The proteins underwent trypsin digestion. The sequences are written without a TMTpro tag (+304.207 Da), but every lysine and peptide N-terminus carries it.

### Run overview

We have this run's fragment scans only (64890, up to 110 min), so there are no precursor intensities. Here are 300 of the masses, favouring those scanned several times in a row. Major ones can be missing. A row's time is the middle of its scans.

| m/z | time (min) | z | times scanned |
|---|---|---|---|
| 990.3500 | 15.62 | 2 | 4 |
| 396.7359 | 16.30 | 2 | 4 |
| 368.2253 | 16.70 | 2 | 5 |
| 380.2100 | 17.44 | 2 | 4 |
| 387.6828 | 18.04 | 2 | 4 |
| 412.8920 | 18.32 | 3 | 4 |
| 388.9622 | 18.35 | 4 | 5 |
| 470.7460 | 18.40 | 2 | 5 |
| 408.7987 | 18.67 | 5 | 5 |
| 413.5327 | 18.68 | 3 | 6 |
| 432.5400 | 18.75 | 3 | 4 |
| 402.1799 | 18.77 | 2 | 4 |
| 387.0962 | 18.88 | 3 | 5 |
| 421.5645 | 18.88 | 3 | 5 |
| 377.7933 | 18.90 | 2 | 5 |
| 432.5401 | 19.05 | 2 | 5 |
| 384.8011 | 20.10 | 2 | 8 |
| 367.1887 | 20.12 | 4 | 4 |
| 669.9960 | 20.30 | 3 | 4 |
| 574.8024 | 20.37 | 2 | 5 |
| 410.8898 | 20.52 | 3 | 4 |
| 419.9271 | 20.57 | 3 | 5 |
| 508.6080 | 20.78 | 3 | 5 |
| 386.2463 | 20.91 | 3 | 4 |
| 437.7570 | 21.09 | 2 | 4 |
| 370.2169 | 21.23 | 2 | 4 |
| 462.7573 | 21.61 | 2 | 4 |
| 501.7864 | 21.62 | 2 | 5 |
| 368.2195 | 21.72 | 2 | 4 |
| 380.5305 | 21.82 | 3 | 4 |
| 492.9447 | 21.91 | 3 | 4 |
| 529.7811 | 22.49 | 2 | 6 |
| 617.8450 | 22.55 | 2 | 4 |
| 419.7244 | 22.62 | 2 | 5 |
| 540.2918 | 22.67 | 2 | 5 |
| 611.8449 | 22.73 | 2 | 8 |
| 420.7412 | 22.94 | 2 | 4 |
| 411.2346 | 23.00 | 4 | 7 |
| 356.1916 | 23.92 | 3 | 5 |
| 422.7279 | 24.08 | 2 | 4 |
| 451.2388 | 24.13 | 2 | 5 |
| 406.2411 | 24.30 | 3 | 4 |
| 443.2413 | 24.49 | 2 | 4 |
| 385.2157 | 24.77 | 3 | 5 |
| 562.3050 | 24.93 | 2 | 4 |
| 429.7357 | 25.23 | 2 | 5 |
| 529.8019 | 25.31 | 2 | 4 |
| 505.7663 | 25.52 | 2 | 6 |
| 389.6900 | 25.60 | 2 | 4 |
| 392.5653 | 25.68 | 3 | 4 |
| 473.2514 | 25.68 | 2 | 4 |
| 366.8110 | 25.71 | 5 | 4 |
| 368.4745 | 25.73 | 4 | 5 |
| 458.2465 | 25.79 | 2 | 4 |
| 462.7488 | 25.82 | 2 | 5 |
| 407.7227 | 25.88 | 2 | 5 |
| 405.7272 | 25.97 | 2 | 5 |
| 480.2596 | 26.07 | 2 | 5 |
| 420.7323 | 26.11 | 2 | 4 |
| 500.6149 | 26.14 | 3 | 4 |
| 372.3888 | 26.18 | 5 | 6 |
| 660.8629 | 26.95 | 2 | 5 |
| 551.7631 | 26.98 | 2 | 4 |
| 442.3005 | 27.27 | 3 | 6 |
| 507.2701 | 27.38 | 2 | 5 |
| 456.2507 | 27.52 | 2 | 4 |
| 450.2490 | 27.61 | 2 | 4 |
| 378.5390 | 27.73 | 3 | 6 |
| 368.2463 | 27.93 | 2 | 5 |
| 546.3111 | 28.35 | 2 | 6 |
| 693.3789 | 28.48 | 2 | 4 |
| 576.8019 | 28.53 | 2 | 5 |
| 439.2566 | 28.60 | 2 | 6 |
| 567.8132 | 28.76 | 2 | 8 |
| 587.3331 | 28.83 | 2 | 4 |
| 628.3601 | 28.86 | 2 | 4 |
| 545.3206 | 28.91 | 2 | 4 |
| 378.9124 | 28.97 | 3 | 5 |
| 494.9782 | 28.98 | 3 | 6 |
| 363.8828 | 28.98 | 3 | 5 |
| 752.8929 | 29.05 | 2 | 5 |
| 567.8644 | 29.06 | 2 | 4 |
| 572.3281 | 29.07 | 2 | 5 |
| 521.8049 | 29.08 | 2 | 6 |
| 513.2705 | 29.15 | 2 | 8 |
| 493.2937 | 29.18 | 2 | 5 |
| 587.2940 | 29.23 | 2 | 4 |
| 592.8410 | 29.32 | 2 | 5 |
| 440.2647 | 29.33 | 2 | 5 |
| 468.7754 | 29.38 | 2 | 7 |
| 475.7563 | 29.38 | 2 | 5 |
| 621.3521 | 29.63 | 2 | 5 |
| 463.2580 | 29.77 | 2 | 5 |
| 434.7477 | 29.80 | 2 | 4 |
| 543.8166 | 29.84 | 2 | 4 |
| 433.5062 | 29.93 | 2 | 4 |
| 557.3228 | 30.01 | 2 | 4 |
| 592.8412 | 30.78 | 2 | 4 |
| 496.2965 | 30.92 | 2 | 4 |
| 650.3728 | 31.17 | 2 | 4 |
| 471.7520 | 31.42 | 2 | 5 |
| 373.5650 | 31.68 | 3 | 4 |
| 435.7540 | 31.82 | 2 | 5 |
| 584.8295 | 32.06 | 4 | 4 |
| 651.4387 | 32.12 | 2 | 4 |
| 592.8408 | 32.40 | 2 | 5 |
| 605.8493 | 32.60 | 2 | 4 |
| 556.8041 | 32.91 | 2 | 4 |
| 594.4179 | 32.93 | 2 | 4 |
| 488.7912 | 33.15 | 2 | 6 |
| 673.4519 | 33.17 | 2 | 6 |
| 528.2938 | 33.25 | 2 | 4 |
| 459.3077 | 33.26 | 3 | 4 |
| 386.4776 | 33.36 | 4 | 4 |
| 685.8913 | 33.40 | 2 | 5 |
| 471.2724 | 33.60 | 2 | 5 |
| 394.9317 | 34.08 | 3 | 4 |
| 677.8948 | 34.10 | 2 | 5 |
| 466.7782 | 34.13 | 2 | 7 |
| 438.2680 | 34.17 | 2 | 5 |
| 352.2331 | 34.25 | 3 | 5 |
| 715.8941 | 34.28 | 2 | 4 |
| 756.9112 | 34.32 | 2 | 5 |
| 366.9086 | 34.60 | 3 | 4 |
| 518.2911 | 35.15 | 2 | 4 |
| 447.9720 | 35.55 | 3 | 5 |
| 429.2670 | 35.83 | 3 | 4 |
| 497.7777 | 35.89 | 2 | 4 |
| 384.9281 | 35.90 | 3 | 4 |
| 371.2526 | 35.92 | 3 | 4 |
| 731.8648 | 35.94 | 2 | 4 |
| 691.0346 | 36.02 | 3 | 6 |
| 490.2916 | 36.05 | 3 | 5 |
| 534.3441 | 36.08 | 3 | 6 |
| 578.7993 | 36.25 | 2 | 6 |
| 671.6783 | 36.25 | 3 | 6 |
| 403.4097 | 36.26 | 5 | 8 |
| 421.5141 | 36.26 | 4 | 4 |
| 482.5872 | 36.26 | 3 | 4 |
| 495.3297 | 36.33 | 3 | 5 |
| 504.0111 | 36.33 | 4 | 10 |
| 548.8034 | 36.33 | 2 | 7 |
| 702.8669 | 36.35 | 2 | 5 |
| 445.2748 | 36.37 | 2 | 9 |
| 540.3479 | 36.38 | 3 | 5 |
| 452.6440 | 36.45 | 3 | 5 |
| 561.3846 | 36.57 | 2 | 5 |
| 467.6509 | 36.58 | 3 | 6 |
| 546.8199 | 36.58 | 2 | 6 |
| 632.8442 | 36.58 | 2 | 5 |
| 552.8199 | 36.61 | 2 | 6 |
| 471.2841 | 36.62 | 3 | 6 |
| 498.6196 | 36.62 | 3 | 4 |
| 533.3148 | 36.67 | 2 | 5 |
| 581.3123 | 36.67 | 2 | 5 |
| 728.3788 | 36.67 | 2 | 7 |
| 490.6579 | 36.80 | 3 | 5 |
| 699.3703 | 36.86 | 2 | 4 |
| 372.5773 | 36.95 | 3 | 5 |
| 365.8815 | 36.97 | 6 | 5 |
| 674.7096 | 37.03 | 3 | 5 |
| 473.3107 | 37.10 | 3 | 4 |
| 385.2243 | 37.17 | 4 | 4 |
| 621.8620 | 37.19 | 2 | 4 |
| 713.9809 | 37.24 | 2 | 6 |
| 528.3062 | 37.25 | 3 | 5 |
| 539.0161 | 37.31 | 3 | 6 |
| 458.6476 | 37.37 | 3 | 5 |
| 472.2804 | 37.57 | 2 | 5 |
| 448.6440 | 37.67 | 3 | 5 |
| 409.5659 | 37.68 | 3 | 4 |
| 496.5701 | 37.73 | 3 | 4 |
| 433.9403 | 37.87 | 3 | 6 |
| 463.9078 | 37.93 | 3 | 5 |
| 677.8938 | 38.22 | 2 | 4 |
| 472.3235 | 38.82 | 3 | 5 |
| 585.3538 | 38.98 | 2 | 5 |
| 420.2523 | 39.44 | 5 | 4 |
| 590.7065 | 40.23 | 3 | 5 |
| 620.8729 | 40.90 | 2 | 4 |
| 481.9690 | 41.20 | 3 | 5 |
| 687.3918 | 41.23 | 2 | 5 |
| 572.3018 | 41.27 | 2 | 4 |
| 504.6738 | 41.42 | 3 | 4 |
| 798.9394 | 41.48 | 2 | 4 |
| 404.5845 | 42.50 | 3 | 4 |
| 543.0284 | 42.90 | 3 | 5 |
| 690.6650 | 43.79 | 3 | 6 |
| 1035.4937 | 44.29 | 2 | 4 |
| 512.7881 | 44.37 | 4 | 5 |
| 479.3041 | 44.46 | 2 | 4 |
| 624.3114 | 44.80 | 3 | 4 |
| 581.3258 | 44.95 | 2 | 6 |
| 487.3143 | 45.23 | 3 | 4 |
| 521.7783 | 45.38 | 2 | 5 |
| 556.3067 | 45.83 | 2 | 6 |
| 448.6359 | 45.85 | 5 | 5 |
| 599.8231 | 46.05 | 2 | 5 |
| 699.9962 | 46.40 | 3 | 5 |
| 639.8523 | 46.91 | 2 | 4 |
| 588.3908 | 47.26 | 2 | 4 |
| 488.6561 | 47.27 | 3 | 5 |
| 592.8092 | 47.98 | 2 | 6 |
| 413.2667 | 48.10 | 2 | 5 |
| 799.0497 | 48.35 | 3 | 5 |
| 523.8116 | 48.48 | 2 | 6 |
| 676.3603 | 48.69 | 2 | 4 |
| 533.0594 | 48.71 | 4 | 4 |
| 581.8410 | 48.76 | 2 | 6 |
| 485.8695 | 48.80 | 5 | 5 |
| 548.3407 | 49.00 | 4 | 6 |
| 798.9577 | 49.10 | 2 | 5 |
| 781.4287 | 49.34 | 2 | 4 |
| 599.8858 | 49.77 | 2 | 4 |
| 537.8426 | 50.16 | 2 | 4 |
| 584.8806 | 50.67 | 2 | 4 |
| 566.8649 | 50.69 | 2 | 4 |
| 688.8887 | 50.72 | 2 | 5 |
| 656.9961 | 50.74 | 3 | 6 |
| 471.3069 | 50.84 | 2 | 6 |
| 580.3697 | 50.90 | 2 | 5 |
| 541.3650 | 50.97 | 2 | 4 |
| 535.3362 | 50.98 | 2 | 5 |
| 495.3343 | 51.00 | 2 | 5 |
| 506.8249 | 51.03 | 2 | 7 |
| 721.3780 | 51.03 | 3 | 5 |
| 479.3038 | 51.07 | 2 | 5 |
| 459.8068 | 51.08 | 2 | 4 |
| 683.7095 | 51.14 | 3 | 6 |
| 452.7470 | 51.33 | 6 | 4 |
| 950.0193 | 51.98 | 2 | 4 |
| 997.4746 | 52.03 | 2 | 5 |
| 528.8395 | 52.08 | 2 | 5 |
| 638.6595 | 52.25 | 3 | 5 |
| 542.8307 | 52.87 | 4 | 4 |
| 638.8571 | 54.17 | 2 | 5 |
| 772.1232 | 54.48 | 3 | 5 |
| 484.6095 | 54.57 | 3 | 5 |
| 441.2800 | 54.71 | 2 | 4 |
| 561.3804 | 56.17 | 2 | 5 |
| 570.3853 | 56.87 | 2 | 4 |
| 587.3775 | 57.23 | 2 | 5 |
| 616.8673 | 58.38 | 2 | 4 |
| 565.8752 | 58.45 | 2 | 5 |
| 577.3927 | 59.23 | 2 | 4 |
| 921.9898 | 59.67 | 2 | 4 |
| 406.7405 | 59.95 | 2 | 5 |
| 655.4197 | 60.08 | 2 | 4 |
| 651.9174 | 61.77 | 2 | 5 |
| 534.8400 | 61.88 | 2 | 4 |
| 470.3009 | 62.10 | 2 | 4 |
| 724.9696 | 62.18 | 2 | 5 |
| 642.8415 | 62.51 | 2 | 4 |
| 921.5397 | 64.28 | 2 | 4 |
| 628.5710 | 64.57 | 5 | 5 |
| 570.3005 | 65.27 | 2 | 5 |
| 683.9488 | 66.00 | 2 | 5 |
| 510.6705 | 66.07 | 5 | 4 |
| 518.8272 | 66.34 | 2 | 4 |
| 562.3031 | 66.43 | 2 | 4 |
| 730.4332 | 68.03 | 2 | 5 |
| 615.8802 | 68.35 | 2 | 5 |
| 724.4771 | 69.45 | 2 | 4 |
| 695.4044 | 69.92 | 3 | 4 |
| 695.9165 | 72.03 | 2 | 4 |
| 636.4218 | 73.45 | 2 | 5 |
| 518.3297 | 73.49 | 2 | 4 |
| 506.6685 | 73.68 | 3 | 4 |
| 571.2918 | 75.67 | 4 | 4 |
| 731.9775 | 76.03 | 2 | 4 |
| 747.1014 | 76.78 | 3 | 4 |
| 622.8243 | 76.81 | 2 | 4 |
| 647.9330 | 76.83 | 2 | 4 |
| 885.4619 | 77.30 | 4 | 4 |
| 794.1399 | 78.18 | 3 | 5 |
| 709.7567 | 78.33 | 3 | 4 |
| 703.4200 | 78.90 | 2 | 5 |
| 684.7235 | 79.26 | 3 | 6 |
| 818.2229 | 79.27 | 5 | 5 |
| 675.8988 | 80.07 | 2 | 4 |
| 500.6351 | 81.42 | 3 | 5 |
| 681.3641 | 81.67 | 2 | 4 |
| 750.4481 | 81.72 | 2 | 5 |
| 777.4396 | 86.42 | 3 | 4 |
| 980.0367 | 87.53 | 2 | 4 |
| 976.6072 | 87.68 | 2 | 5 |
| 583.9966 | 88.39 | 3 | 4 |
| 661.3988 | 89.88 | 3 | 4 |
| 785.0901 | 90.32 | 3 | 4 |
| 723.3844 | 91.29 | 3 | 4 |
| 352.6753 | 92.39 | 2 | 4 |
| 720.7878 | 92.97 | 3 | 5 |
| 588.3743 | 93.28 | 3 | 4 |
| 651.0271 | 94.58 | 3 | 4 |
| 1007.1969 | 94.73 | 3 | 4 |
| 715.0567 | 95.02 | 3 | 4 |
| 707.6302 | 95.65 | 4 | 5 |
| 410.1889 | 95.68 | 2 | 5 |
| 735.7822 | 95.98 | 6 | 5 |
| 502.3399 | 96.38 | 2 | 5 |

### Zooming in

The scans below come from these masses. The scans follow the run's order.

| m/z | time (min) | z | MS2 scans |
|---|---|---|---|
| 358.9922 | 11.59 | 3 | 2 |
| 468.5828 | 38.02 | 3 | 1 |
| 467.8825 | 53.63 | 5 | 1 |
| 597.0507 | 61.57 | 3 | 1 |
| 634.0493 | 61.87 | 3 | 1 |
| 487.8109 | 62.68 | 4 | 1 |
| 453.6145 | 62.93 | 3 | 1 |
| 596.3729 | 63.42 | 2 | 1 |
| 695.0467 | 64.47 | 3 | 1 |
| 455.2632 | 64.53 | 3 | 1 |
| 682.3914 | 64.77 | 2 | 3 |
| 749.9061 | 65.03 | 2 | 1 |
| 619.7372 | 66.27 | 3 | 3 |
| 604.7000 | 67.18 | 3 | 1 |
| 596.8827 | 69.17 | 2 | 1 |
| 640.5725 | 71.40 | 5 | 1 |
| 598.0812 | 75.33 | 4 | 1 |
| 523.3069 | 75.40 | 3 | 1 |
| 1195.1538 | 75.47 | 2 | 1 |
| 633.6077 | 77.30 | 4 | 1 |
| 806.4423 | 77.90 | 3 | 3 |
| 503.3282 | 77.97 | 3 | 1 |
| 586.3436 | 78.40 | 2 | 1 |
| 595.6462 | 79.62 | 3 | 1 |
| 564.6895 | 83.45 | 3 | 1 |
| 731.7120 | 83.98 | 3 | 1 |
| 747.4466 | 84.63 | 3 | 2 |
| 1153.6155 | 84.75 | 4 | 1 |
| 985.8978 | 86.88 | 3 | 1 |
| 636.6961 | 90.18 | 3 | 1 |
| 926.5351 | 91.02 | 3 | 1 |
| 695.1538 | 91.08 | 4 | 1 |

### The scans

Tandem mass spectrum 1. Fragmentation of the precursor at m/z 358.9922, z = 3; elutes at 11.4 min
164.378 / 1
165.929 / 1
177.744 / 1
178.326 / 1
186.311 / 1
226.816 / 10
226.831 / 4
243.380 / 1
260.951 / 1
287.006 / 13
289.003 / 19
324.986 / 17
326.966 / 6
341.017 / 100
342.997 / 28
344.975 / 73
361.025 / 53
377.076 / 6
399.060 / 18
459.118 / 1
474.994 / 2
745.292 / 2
Proposed peptide: not identified

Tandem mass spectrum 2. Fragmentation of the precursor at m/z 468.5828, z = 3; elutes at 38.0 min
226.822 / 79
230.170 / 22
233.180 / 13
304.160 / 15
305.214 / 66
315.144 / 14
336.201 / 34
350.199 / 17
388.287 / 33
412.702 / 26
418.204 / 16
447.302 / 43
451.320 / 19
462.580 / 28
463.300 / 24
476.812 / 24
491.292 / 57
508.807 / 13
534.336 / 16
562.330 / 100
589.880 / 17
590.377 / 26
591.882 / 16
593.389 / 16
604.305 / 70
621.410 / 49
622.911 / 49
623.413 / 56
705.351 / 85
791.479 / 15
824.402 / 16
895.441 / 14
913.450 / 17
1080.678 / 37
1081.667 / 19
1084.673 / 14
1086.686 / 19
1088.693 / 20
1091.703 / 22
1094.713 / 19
Proposed peptide: WAHTSVQDR (prob. 99%)
Fragment assignments:
b2: 562.330
y6: 705.351
y5: 604.305
whole tag: 305.214
b1: 491.292
precursor-18(3+): 462.580
y7-18(2+): 412.702
a1: 463.300
y8: 913.450
b3(2+): 350.199
y7-18: 824.402
y3: 418.204
a2: 534.336
y8-18: 895.441

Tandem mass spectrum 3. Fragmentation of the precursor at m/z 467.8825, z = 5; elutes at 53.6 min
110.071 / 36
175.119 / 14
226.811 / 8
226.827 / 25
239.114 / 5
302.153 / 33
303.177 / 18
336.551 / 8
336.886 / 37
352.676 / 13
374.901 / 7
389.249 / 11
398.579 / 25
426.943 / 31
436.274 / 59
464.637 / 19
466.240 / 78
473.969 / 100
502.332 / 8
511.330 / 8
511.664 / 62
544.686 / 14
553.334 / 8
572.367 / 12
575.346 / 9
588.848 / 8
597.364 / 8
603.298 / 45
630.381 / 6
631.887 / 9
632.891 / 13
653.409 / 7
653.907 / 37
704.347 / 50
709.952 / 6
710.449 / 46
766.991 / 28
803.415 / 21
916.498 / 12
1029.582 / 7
Proposed peptide: RKDNAIILVTHYQR (prob. 99%)
Fragment assignments:
b7(3+): 473.969
y3: 466.240
b8(3+): 511.664
b6(3+): 436.274
y5: 704.347
b7(2+): 710.449
y4: 603.298
b3(3+): 336.886
b6(2+): 653.907
imm H: 110.071
y4(2+): 302.153
b8(2+): 766.991
b5(3+): 398.579
y6: 803.415
y2: 303.177
y1: 175.119
b9(3+): 544.686
y5(2+): 352.676
y7: 916.498
b5-17(2+): 588.848
b5(2+): 597.364
b4-17(2+): 553.334
y8: 1029.582
b4(3+): 374.901
int. TH: 239.114

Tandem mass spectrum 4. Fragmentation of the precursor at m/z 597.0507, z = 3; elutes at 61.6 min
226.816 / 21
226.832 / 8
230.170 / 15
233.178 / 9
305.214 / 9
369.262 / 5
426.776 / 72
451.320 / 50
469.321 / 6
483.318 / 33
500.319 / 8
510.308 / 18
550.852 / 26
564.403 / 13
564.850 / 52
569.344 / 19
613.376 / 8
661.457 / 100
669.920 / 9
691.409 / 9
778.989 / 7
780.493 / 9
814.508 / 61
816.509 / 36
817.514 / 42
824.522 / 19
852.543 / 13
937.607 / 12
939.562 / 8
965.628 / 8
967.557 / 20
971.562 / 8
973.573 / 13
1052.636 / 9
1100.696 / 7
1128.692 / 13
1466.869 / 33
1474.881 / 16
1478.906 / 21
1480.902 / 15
Proposed peptide: KDLYPIK (prob. 99%)
Fragment assignments:
y3: 661.457
b2(2+): 426.776
b4(2+): 564.850
y1: 451.320
b3(2+): 483.318
y4: 824.522
b2: 852.543
y2: 564.403
b4: 1128.692
y5: 937.607
b6(2+): 669.920
whole tag: 305.214
y6: 1052.636
b3: 965.628
b5(2+): 613.376
a4: 1100.696
b1(2+): 369.262

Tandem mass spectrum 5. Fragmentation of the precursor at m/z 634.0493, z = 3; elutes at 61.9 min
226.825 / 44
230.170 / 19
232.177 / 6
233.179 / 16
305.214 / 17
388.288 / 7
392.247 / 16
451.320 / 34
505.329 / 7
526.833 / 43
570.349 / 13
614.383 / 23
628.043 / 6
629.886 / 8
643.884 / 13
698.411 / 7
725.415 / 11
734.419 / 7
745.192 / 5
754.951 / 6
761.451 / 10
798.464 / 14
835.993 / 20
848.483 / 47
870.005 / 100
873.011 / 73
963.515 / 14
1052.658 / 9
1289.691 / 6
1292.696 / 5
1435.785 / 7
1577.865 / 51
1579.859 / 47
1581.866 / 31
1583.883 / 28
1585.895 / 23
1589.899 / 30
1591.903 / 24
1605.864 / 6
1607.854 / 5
Proposed peptide: SIKDSFYK (prob. 99%)
Fragment assignments:
y4: 848.483
b4(2+): 526.833
y1: 451.320
y2: 614.383
whole tag: 305.214
b1: 392.247
y5: 963.515
b5(2+): 570.349
b6(2+): 643.884
b7(2+): 725.415
y3: 761.451
b4: 1052.658
y6(2+): 698.411
b2: 505.329
y7(2+): 754.951
precursor-18(3+): 628.043

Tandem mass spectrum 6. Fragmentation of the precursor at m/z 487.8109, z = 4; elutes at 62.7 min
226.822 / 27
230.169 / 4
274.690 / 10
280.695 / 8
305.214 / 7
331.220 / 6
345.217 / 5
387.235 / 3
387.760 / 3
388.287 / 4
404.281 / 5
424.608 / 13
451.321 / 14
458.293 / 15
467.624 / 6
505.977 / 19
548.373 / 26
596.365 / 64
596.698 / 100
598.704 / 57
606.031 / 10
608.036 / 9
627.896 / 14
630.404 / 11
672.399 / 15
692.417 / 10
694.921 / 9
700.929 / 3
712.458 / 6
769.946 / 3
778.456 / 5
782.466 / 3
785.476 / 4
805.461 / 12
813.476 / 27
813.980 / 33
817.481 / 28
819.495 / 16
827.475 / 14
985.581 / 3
Proposed peptide: VREILSLREPK (prob. 99%)
Fragment assignments:
y2: 548.373
b5(2+): 458.293
b3-17: 672.399
b8-17(2+): 627.896
y1: 451.321
b8(3+): 424.608
y8(2+): 630.404
b9-17(2+): 692.417
y2(2+): 274.690
y9(2+): 694.921
b2(2+): 280.695
whole tag: 305.214
b9(3+): 467.624
b3(2+): 345.217
b1: 404.281
b4-17: 785.476
b9(2+): 700.929

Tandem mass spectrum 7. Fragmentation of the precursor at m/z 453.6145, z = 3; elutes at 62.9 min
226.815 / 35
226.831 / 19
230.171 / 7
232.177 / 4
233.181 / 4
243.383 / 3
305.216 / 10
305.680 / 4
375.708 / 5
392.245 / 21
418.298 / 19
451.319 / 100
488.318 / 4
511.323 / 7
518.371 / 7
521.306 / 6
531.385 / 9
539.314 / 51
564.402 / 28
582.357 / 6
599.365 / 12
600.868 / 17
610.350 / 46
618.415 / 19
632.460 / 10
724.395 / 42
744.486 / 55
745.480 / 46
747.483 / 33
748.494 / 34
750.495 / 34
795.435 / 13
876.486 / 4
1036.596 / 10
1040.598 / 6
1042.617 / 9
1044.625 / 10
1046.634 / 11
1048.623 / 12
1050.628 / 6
Proposed peptide: SFANALK (prob. 99%)
Fragment assignments:
y1: 451.319
b2: 539.314
b3: 610.350
b4: 724.395
y2: 564.402
b1: 392.245
y3-17: 618.415
b5: 795.435
whole tag: 305.216
a2: 511.323
a3: 582.357
b2-18: 521.306

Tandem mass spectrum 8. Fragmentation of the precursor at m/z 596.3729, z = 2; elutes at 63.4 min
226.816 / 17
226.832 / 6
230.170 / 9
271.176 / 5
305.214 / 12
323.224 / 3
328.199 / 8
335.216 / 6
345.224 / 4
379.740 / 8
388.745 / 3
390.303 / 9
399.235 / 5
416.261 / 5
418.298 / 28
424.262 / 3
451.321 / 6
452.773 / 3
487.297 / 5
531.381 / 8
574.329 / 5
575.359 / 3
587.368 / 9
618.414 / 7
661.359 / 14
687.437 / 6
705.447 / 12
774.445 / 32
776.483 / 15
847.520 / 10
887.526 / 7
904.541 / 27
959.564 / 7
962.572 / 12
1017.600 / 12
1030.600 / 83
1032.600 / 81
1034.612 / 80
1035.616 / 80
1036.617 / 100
Proposed peptide: LLSSAAGIR (prob. 99%)
Fragment assignments:
y8: 774.445
b1: 418.298
b7: 904.541
b5: 776.483
y7: 661.359
b4: 705.447
whole tag: 305.214
b6: 847.520
precursor-18(2+): 587.368
a1: 390.303
b2: 531.381
y3-17: 328.199
b3: 618.414
b4-18: 687.437
y6: 574.329
y4: 416.261
y5: 487.297
y4-17: 399.235
y2-17: 271.176
y3: 345.224

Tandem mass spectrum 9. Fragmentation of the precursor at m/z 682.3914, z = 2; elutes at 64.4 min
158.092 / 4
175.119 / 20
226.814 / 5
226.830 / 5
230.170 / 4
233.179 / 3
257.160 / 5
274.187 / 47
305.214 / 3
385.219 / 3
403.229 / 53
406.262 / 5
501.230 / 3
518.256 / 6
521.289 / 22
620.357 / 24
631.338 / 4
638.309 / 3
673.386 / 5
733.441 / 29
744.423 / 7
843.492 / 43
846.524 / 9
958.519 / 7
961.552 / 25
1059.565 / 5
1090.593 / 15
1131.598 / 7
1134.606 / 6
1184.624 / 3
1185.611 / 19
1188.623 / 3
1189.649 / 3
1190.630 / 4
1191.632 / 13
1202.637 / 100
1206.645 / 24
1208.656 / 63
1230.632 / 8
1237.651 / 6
Proposed peptide: TDVLIDEVR (prob. 99%)
Fragment assignments:
y3: 403.229
y2: 274.187
y7: 843.492
b4: 733.441
b6: 961.552
b3: 620.357
b2: 521.289
y1: 175.119
b7: 1090.593
b5: 846.524
y8: 958.519
y6: 744.423
y4: 518.256
y2-17: 257.160
precursor-18(2+): 673.386
b1: 406.262
y1-17: 158.092
y5: 631.338
y3-18: 385.219
y4-17: 501.230
whole tag: 305.214

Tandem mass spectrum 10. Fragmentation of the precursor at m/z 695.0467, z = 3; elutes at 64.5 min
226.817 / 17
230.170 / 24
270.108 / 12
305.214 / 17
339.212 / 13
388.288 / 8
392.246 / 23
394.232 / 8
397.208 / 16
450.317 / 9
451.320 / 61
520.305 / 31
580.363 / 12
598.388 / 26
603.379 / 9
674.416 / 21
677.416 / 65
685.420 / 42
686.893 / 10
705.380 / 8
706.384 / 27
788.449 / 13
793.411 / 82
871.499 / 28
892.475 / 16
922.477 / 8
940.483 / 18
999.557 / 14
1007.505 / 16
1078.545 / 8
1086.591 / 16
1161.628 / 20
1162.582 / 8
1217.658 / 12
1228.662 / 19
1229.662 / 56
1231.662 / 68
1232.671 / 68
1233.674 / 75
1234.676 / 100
Proposed peptide: EMEVVDATVQPEK (prob. 99%)
Fragment assignments:
b4: 793.411
y3: 677.416
y1: 451.320
whole tag: 305.214
b6: 1007.505
b5: 892.475
y4-17: 788.449
y3(2+): 339.212
y2: 580.363
y10-17(2+): 686.893
b7: 1078.545
y4-18(2+): 394.232

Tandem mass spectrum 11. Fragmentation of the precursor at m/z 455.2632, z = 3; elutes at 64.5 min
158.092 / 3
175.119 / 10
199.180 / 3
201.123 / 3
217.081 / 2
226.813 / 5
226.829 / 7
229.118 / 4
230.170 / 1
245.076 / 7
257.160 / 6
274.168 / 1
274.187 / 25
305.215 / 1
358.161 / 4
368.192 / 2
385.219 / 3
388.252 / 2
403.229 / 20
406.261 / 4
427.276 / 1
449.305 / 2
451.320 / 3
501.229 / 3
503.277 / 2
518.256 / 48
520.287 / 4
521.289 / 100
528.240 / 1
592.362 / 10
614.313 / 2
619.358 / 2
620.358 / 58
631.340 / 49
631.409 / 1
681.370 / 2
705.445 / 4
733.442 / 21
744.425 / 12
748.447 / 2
Same neutral mass as scan 9, at another charge and at about the same time. The peaks in common include scan 9's b3, b4, y1, y2, y3, y4, y5 and y6.
Proposed peptide: TDVLIDEVR (prob. 99%)
Fragment assignments:
b2: 521.289
b3: 620.358
y5: 631.340
y4: 518.256
y2: 274.187
b4: 733.442
y3: 403.229
y6: 744.425
y1: 175.119
a3: 592.362
int. DE: 245.076
y2-17: 257.160
int. ID: 229.118
int. IDE: 358.161
a4: 705.445
b1: 406.261
y1-17: 158.092
y4-17: 501.229
y3-18: 385.219
int. ID-28: 201.123
y5-17: 614.313
int. DE-28: 217.081
b2-18: 503.277
whole tag: 305.215

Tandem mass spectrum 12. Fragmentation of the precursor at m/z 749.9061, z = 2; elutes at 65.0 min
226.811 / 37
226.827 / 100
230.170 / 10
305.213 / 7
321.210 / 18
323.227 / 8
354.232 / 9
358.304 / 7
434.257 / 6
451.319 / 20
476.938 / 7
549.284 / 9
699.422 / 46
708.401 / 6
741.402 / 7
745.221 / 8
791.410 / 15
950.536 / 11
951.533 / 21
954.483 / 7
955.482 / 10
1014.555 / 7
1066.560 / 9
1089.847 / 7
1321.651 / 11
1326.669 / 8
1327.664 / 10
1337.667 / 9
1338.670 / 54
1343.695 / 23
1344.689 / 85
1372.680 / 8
Proposed peptide: EDLEYISAVR (prob. 90%)
Fragment assignments:
b4: 791.410
y8: 950.536
b2: 549.284
b5: 954.483
whole tag: 305.213
precursor-17(2+): 741.402
y6: 708.401
b1: 434.257

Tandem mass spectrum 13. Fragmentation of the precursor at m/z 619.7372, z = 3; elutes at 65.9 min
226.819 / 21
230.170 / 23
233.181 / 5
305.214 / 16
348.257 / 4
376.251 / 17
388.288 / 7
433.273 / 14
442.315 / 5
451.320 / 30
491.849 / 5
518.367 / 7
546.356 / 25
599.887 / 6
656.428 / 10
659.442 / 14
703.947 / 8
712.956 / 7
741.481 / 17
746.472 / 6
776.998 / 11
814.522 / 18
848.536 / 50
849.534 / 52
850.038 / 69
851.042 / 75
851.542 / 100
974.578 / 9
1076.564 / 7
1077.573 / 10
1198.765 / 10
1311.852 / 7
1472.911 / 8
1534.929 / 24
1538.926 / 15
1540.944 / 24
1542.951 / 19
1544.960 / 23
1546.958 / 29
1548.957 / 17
Proposed peptide: AGILSEVKK (prob. 99%)
Fragment assignments:
y1: 451.320
b3: 546.356
b1: 376.251
y8(2+): 741.481
whole tag: 305.214
b2: 433.273
b4: 659.442
y6(2+): 656.428
y5: 1198.765
b7: 974.578
b8(2+): 703.947
y6: 1311.852
a3: 518.367
b5: 746.472
y5(2+): 599.887
y3(2+): 491.849
y2(2+): 442.315
a1: 348.257

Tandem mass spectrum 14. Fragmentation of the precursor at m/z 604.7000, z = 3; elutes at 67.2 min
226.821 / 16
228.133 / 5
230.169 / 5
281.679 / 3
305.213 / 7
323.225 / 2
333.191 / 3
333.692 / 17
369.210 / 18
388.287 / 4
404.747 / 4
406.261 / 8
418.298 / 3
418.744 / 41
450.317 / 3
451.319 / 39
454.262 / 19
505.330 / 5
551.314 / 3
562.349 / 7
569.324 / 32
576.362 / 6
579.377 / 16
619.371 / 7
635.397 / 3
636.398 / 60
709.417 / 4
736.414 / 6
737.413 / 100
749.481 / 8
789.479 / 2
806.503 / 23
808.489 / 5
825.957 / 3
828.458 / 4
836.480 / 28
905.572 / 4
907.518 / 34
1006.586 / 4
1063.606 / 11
Proposed peptide: TYPAVAVGIGQK (prob. 90%) or TYPAVAVGLGQK (prob. 5%)
Fragment assignments for the leading candidate:
b4: 737.413
y3: 636.398
y1: 451.319
b6: 907.518
b2: 569.324
b5: 836.480
y5: 806.503
y2: 579.377
b8: 1063.606
b1: 406.261
y4: 749.481
whole tag: 305.213
y3-17: 619.371
y2-17: 562.349
a5: 808.489
int. AVG: 228.133
a4: 709.417
b7: 1006.586
y6: 905.572
y2-17(2+): 281.679
b2-18: 551.314
y5-17: 789.479

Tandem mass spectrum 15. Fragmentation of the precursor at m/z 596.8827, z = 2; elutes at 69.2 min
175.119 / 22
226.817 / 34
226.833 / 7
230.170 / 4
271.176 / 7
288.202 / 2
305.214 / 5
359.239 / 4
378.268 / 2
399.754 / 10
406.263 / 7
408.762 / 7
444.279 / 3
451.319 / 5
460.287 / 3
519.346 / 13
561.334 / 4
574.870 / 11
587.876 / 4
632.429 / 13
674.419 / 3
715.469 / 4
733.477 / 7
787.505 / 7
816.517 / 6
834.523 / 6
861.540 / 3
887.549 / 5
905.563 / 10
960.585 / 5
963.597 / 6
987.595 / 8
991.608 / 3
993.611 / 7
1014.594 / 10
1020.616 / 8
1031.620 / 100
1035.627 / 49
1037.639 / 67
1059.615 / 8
Proposed peptide: TLLTTALR (prob. 99%)
Fragment assignments:
y1: 175.119
b2: 519.346
b3: 632.429
b6: 905.563
y2-17: 271.176
b4: 733.477
b1: 406.263
y7: 787.505
b5-18: 816.517
b5: 834.523
b6-18: 887.549
whole tag: 305.214
y5: 561.334
b4-18: 715.469
precursor-18(2+): 587.876
y3: 359.239
y6: 674.419
y4: 460.287
a1: 378.268
y2: 288.202

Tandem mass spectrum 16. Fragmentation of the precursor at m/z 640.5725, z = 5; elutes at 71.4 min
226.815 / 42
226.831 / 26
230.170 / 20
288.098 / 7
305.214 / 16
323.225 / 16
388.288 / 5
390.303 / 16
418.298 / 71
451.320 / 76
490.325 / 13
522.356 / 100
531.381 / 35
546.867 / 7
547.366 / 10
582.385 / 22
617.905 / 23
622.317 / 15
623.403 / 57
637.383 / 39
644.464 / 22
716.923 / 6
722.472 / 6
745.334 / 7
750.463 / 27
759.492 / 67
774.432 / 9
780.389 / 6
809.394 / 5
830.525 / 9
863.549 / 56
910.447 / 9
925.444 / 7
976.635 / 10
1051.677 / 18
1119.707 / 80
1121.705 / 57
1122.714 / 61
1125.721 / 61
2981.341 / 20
Proposed peptide: unassigned

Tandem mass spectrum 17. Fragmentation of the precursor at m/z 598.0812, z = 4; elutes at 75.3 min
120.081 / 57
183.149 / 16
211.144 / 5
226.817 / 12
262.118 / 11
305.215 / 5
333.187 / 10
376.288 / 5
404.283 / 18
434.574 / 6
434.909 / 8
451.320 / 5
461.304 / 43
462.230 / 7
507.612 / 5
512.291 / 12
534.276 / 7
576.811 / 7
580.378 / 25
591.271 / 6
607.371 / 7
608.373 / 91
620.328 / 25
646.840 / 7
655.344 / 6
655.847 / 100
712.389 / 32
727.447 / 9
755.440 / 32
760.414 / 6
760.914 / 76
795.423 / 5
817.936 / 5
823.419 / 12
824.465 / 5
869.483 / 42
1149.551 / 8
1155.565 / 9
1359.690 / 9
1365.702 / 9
Proposed peptide: VGFFNPIASEKEEGTR (prob. 99%)
Fragment assignments:
y9(2+): 655.847
b3: 608.373
y11(2+): 760.914
imm F: 120.081
b2: 461.304
b5: 869.483
b4: 755.440
y10(2+): 712.389
a3: 580.378
y8(2+): 620.328
b1: 404.283
int. PI-28: 183.149
y6(2+): 512.291
int. FN: 262.118
y3: 333.187
a4: 727.447
y7(2+): 576.811
y4: 462.230
y9-18(2+): 646.840
y5: 591.271
whole tag: 305.215
int. PI: 211.144
y11(3+): 507.612
y12(2+): 817.936
a1: 376.288

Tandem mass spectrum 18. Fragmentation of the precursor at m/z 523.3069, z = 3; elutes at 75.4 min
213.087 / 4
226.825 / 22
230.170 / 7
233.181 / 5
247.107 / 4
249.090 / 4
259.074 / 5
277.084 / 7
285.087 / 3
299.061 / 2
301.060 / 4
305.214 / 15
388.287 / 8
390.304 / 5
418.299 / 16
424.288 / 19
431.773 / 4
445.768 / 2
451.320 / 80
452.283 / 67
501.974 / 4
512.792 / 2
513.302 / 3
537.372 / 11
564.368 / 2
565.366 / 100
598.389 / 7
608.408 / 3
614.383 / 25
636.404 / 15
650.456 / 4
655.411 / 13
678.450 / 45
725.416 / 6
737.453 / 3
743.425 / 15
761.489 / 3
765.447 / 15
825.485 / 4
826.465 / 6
Proposed peptide: FIIM[Oxidation]EYK (prob. 99%)
Fragment assignments:
b2: 565.366
y1: 451.320
b1: 452.283
b3: 678.450
y2: 614.383
a1: 424.288
whole tag: 305.214
y3: 743.425
a2: 537.372
int. M[Oxidation]E: 277.084
y4-64: 826.465
y3-18: 725.416
int. M[Oxidation]E-18: 259.074
int. M[Oxidation]E-28: 249.090
precursor-64(3+): 501.974
a3: 650.456
b4: 825.485
b4-64: 761.489

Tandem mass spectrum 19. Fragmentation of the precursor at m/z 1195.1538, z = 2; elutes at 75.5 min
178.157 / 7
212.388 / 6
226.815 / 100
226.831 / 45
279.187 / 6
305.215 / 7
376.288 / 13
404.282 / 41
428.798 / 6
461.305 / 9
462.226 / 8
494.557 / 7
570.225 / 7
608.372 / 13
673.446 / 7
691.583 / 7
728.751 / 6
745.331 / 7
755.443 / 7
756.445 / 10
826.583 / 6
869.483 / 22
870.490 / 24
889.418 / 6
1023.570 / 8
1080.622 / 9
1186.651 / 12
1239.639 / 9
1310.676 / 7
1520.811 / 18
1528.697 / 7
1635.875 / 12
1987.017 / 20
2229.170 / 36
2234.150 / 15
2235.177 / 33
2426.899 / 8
Same neutral mass as scan 17, in a different charge state and at about the same time. Shared peaks include that scan's b1, b2, b3, b4, b5 and y4.
Proposed peptide: VGFFNPIASEKEEGTR (prob. 99%)
Fragment assignments:
b1: 404.282
b5 isotope: 870.490
b5: 869.483
y11: 1520.811
a1: 376.288
b3: 608.372
precursor-17(2+): 1186.651
y8: 1239.639
b2: 461.305
y4: 462.226
y6: 1023.570
y9: 1310.676
whole tag: 305.215
b4: 755.443

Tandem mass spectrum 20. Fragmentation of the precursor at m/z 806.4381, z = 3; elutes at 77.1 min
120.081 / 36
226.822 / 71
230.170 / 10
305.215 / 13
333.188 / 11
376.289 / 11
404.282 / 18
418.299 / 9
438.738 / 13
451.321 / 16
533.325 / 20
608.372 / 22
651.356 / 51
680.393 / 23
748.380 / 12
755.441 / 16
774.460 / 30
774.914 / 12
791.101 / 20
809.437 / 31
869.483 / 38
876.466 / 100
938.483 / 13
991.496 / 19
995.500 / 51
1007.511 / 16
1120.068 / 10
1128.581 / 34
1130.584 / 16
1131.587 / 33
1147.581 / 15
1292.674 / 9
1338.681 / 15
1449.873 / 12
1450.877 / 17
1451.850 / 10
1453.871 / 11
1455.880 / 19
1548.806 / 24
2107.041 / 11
Proposed peptide: VGFFNPIAS[Formyl]EKEEGTR (prob. 35%)
Fragment assignments:
b5: 869.483
imm F: 120.081
y11: 1548.806
b3: 608.372
b1: 404.282
y15(2+): 1007.511
b4: 755.441
y9: 1338.681
whole tag: 305.215
y11(2+): 774.914
y3: 333.188
a1: 376.289

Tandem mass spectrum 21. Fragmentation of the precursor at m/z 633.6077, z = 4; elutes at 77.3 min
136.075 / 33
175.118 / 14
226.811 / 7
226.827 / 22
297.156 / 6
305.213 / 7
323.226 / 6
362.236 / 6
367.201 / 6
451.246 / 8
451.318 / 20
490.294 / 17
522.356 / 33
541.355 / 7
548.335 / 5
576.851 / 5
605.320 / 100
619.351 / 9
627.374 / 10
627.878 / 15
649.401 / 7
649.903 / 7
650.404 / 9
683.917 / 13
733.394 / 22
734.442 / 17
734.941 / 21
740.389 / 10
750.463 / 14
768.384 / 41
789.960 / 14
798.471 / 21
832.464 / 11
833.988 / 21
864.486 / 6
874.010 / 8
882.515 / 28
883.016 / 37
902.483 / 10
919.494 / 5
Proposed peptide: GQDYPAQTLTTHLFIPLRR (prob. 99%)
Fragment assignments:
b3: 605.320
b4: 768.384
y15(2+) isotope: 883.016
imm Y: 136.075
y15(2+): 882.515
y14(2+): 833.988
y12(2+) isotope: 734.941
y13(2+): 798.471
y12(2+): 734.442
b2: 490.294
y13-17(2+): 789.960
y1: 175.118
y11(2+): 683.917
a4: 740.389
y10(2+): 627.374
y15-17(2+): 874.010
whole tag: 305.213
y4: 541.355
int. PAQ: 297.156
b1: 362.236
y9(2+): 576.851
Probable second peptide in the scan: WQGGVSLSLDKDIAK, charge 4, m/z 633.13; its peaks: y1 451.318, y2 522.356, b2 619.351, b4 733.394, y4 750.463, b5 832.464, b6 919.494

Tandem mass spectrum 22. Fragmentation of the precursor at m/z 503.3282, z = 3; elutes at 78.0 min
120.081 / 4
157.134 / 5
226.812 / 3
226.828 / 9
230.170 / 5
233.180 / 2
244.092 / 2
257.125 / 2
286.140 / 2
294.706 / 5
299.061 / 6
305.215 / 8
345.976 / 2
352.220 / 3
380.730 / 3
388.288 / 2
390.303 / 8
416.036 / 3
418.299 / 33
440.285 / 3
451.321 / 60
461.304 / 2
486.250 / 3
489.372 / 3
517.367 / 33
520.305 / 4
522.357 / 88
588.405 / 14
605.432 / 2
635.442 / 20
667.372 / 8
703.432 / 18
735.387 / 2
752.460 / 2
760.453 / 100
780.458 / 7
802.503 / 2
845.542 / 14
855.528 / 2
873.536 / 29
Proposed peptide: LVADGLLAK (prob. 99%)
Fragment assignments:
b5: 760.453
y2: 522.357
y1: 451.321
b2: 517.367
b1: 418.299
b6: 873.536
y3: 635.442
b4: 703.432
b3: 588.405
a6: 845.542
a1: 390.303
whole tag: 305.215
a2: 489.372
int. VAD: 286.140
int. ADG: 244.092
b6-18: 855.528

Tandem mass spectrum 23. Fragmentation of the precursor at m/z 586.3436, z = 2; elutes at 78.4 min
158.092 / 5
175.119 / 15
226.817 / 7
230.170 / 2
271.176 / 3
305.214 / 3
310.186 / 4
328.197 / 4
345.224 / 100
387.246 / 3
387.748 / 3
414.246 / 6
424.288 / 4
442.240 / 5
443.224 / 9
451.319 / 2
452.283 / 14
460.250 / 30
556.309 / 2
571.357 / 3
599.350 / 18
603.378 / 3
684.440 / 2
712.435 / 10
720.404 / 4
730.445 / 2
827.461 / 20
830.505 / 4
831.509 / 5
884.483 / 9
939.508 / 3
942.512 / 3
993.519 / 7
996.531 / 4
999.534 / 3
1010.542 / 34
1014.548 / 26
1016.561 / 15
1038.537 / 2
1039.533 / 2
Proposed peptide: FFIN[Deamidated]GIR (prob. 99%)
Fragment assignments:
y3: 345.224
y4: 460.250
b4: 827.461
b2: 599.350
y1: 175.119
b1: 452.283
b3: 712.435
y4-17: 443.224
b5: 884.483
y4-18: 442.240
y1-17: 158.092
y3-17: 328.197
y6: 720.404
a1: 424.288
whole tag: 305.214
y2-17: 271.176
a2: 571.357
a3: 684.440
y5-17: 556.309

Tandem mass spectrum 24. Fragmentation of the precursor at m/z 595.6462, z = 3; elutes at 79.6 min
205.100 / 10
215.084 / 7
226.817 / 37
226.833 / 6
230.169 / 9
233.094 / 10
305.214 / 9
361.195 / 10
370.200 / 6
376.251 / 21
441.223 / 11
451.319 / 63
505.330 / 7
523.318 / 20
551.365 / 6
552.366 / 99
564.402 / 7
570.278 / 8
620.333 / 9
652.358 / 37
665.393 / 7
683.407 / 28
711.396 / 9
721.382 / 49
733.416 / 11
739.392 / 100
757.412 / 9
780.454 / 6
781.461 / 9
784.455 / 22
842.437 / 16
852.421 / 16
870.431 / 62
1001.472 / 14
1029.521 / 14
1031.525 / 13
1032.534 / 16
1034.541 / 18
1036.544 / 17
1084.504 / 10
Proposed peptide: AFESMMTMTK (prob. 99%)
Fragment assignments:
b4: 739.392
y2: 552.366
y1: 451.319
b5: 870.431
b4-18: 721.382
b3: 652.358
y3: 683.407
y4: 784.455
b1: 376.251
b2: 523.318
b5-18: 852.421
a5: 842.437
b6: 1001.472
b7-18: 1084.504
int. MT: 233.094
int. MT-28: 205.100
whole tag: 305.214
a4: 711.396
y3-18: 665.393
int. MT-18: 215.084

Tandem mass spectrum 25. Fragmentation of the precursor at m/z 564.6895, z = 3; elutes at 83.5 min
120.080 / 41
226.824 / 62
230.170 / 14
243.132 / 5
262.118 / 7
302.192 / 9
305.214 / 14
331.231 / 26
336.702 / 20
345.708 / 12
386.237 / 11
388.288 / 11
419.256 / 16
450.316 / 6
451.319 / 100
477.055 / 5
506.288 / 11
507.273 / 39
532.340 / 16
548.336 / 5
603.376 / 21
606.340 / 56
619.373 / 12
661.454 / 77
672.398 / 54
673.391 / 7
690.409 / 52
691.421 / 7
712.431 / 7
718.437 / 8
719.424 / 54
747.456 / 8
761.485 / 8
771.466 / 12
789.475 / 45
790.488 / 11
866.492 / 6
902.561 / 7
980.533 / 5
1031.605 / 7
Proposed peptide: NIASVLEPLK (prob. 99%)
Fragment assignments:
y1: 451.319
y3: 661.454
b4-18: 672.398
b4: 690.409
b5: 789.475
y3(2+): 331.231
b3: 603.376
b2: 532.340
b1: 419.256
whole tag: 305.214
b5-18: 771.466
a5: 761.485
b6: 902.561
b7: 1031.605
int. LE: 243.132

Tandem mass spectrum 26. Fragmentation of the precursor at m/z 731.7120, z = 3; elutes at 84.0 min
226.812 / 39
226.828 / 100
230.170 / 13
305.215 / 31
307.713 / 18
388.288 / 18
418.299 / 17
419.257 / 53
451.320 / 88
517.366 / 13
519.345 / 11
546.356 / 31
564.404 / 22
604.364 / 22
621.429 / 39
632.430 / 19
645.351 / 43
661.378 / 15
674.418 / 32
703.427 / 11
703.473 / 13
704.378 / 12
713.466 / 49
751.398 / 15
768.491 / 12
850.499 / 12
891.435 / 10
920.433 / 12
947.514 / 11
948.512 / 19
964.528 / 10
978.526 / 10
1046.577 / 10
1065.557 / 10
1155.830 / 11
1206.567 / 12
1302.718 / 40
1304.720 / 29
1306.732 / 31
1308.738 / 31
Proposed peptide: unidentified
Part of the spectrum fits: GLAQGTDVSFGSFGLK, charge 3, m/z 731.41; its peaks: y1 451.320, b3 546.356, y2 564.404, y3 621.429, b4 674.418, y4 768.491, b7 947.514, b8 1046.577

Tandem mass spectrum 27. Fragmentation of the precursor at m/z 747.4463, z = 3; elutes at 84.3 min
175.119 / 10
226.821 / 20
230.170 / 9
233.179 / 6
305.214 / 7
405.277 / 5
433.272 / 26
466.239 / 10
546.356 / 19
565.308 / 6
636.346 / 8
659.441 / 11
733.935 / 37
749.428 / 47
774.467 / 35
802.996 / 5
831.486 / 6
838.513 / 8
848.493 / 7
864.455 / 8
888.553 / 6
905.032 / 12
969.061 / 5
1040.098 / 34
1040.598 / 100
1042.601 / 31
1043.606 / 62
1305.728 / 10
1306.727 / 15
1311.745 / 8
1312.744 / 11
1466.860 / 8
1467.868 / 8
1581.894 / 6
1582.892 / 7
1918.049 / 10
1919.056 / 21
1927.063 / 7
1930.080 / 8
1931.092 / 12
Proposed peptide: QLIDGIKDLAVQYR (prob. 99%)
Fragment assignments:
y6: 749.428
y10(2+): 733.935
b4: 774.467
b1: 433.272
b2: 546.356
b3: 659.441
y1: 175.119
y3: 466.239
y10 isotope: 1467.868
b10(2+): 838.513
y10: 1466.860
y5: 636.346
y7: 864.455
whole tag: 305.214
y11 isotope: 1582.892
y4: 565.308
b5: 831.486
y11: 1581.894
b9(2+): 802.996
a1: 405.277

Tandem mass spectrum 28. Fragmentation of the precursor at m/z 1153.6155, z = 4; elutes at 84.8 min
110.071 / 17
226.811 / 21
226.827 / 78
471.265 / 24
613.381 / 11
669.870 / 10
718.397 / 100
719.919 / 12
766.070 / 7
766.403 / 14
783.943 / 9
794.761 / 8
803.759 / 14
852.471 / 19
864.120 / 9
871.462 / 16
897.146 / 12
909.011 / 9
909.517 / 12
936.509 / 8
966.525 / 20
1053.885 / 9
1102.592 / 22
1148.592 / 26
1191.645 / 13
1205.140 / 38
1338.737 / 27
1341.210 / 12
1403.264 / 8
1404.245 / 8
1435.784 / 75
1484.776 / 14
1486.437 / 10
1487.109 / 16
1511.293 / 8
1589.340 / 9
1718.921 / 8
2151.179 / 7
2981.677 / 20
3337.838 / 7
Proposed peptide: LFNNKPDEHLDYSNIPTVVFSHPPIGTVGLTEPQAR (prob. 90%)
Fragment assignments:
y14(2+): 718.397
y14: 1435.784
b15(2+): 1205.140
y13: 1338.737
b14(2+): 1148.592
y4: 471.265
b11(2+): 966.525
b9(2+): 852.471
imm H: 110.071
y8: 871.462
b15(3+): 803.759
b14(3+) isotope: 766.403
b10(2+) isotope: 909.517
b5(2+): 613.381
y13(2+): 669.870
b10(2+): 909.011
b8(2+): 783.943
b21-18(2+): 1511.293
b19(2+): 1403.264
b14(3+): 766.070

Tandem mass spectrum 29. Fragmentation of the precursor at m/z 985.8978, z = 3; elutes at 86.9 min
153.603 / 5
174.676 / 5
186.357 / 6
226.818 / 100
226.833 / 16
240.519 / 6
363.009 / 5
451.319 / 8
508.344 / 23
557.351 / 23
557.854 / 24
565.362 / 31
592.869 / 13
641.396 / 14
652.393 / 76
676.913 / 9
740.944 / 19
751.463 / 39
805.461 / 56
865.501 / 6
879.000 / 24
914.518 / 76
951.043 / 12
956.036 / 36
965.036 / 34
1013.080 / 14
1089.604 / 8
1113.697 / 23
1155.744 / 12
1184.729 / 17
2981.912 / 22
Proposed peptide: RLPTIIDAPAQEFATIYVSGGK (prob. 99%)
Fragment assignments:
y6: 914.518
y4: 652.393
b12(2+): 805.461
y5: 751.463
b15-18(2+): 956.036
b15(2+): 965.036
y3: 565.362
b7(2+) isotope: 557.854
b13(2+): 879.000
b7: 1113.697
y2: 508.344
b7(2+): 557.351
b11(2+): 740.944
b8: 1184.729
b9(2+): 641.396
b16-17(2+): 1013.080
b8(2+): 592.869
b10(2+): 676.913
y1: 451.319

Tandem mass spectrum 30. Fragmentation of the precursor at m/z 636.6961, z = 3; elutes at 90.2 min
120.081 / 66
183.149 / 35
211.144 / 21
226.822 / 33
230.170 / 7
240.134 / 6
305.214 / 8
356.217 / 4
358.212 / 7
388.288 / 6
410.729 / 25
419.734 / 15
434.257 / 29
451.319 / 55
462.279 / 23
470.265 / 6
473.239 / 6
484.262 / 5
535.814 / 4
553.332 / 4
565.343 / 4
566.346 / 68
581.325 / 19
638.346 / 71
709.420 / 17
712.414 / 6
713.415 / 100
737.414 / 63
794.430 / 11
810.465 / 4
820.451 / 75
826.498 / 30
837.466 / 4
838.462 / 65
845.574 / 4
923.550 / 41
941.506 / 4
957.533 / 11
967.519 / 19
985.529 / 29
Proposed peptide: EFGVTFPLFDK (prob. 99%)
Fragment assignments:
y3: 713.415
b5-18: 820.451
b3: 638.346
y2: 566.346
imm F: 120.081
b5: 838.462
b4: 737.414
y1: 451.319
y5: 923.550
int. PL-28: 183.149
y4: 826.498
b1: 434.257
b6: 985.529
y5(2+): 462.279
int. PL: 211.144
b6-18: 967.519
b2: 581.325
a4: 709.420
a6: 957.533
whole tag: 305.214
int. FPL: 358.212
int. PLFD: 473.239
a5: 810.465
y6(2+): 535.814
a2: 553.332

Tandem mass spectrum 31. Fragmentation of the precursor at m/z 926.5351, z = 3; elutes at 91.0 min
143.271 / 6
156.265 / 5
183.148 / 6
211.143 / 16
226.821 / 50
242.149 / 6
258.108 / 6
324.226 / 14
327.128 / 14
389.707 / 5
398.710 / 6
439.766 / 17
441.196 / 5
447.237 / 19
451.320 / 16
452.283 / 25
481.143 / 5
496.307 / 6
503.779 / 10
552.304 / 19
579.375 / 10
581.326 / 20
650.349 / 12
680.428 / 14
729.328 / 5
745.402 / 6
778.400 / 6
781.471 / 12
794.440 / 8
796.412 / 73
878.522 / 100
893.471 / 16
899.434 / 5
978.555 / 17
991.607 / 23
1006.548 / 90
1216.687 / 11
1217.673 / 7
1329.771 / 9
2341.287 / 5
Proposed peptide: FETNPLPLLQESILPTTQK (prob. 99%)
Fragment assignments:
y5: 878.522
b6: 1006.548
b4: 796.412
b1: 452.283
y6: 991.607
b2: 581.326
y5(2+): 439.766
a6: 978.555
y1: 451.320
int. PL: 211.143
b5: 893.471
int. LPL: 324.226
y3: 680.428
y4: 781.471
b8: 1216.687
y2: 579.375
b9: 1329.771
int. QE: 258.108
int. LQ: 242.149
int. PL-28: 183.148
b4-18: 778.400
y6(2+): 496.307

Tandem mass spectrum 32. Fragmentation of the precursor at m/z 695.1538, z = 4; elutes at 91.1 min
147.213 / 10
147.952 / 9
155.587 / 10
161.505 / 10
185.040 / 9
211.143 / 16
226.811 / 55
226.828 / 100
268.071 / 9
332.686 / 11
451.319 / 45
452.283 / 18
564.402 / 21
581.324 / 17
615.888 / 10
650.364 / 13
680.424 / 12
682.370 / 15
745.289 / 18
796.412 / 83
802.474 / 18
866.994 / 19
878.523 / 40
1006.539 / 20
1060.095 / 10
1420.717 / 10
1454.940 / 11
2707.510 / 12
Same neutral mass as scan 31, at another charge and at about the same time. The peaks in common include scan 31's b1, b2, b4, y1, y3 and y5.
Proposed peptide: FETNPLPLLQESILPTTQK (prob. 90%)
Fragment assignments:
b4: 796.412
y1: 451.319
y5: 878.523
b1: 452.283
b2: 581.324
b3: 682.370
y3: 680.424

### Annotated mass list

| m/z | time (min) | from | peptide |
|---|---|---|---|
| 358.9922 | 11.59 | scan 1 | unlabelled |
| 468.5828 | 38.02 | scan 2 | WAHTSVQDR |
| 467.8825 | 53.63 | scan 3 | RKDNAIILVTHYQR |
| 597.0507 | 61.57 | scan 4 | KDLYPIK |
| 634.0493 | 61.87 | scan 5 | SIKDSFYK |
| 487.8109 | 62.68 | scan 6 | VREILSLREPK |
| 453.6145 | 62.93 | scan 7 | SFANALK |
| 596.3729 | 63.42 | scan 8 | LLSSAAGIR |
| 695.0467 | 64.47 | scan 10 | EMEVVDATVQPEK |
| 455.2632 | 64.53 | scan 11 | TDVLIDEVR |
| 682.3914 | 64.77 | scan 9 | TDVLIDEVR |
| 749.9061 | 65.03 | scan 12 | EDLEYISAVR |
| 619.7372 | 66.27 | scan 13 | AGILSEVKK |
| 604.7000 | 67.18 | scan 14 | TYPAVAVGIGQK |
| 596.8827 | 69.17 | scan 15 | TLLTTALR |
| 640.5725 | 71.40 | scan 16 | unlabelled |
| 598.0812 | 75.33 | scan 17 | VGFFNPIASEKEEGTR |
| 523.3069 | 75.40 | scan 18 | FIIM[Oxidation]EYK |
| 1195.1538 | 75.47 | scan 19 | VGFFNPIASEKEEGTR |
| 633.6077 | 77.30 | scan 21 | GQDYPAQTLTTHLFIPLRR |
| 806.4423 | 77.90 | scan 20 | VGFFNPIAS[Formyl]EKEEGTR (only a guess) |
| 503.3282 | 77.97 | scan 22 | LVADGLLAK |
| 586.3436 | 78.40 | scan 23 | FFIN[Deamidated]GIR |
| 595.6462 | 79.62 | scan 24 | AFESMMTMTK |
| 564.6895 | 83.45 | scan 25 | NIASVLEPLK |
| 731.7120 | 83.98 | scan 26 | unlabelled |
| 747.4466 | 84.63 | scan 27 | QLIDGIKDLAVQYR |
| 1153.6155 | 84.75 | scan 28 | LFNNKPDEHLDYSNIPTVVFSHPPIGTVGLTEPQAR |
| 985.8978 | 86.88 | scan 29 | RLPTIIDAPAQEFATIYVSGGK |
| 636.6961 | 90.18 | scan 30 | EFGVTFPLFDK |
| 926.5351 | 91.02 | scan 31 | FETNPLPLLQESILPTTQK |
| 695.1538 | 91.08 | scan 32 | FETNPLPLLQESILPTTQK |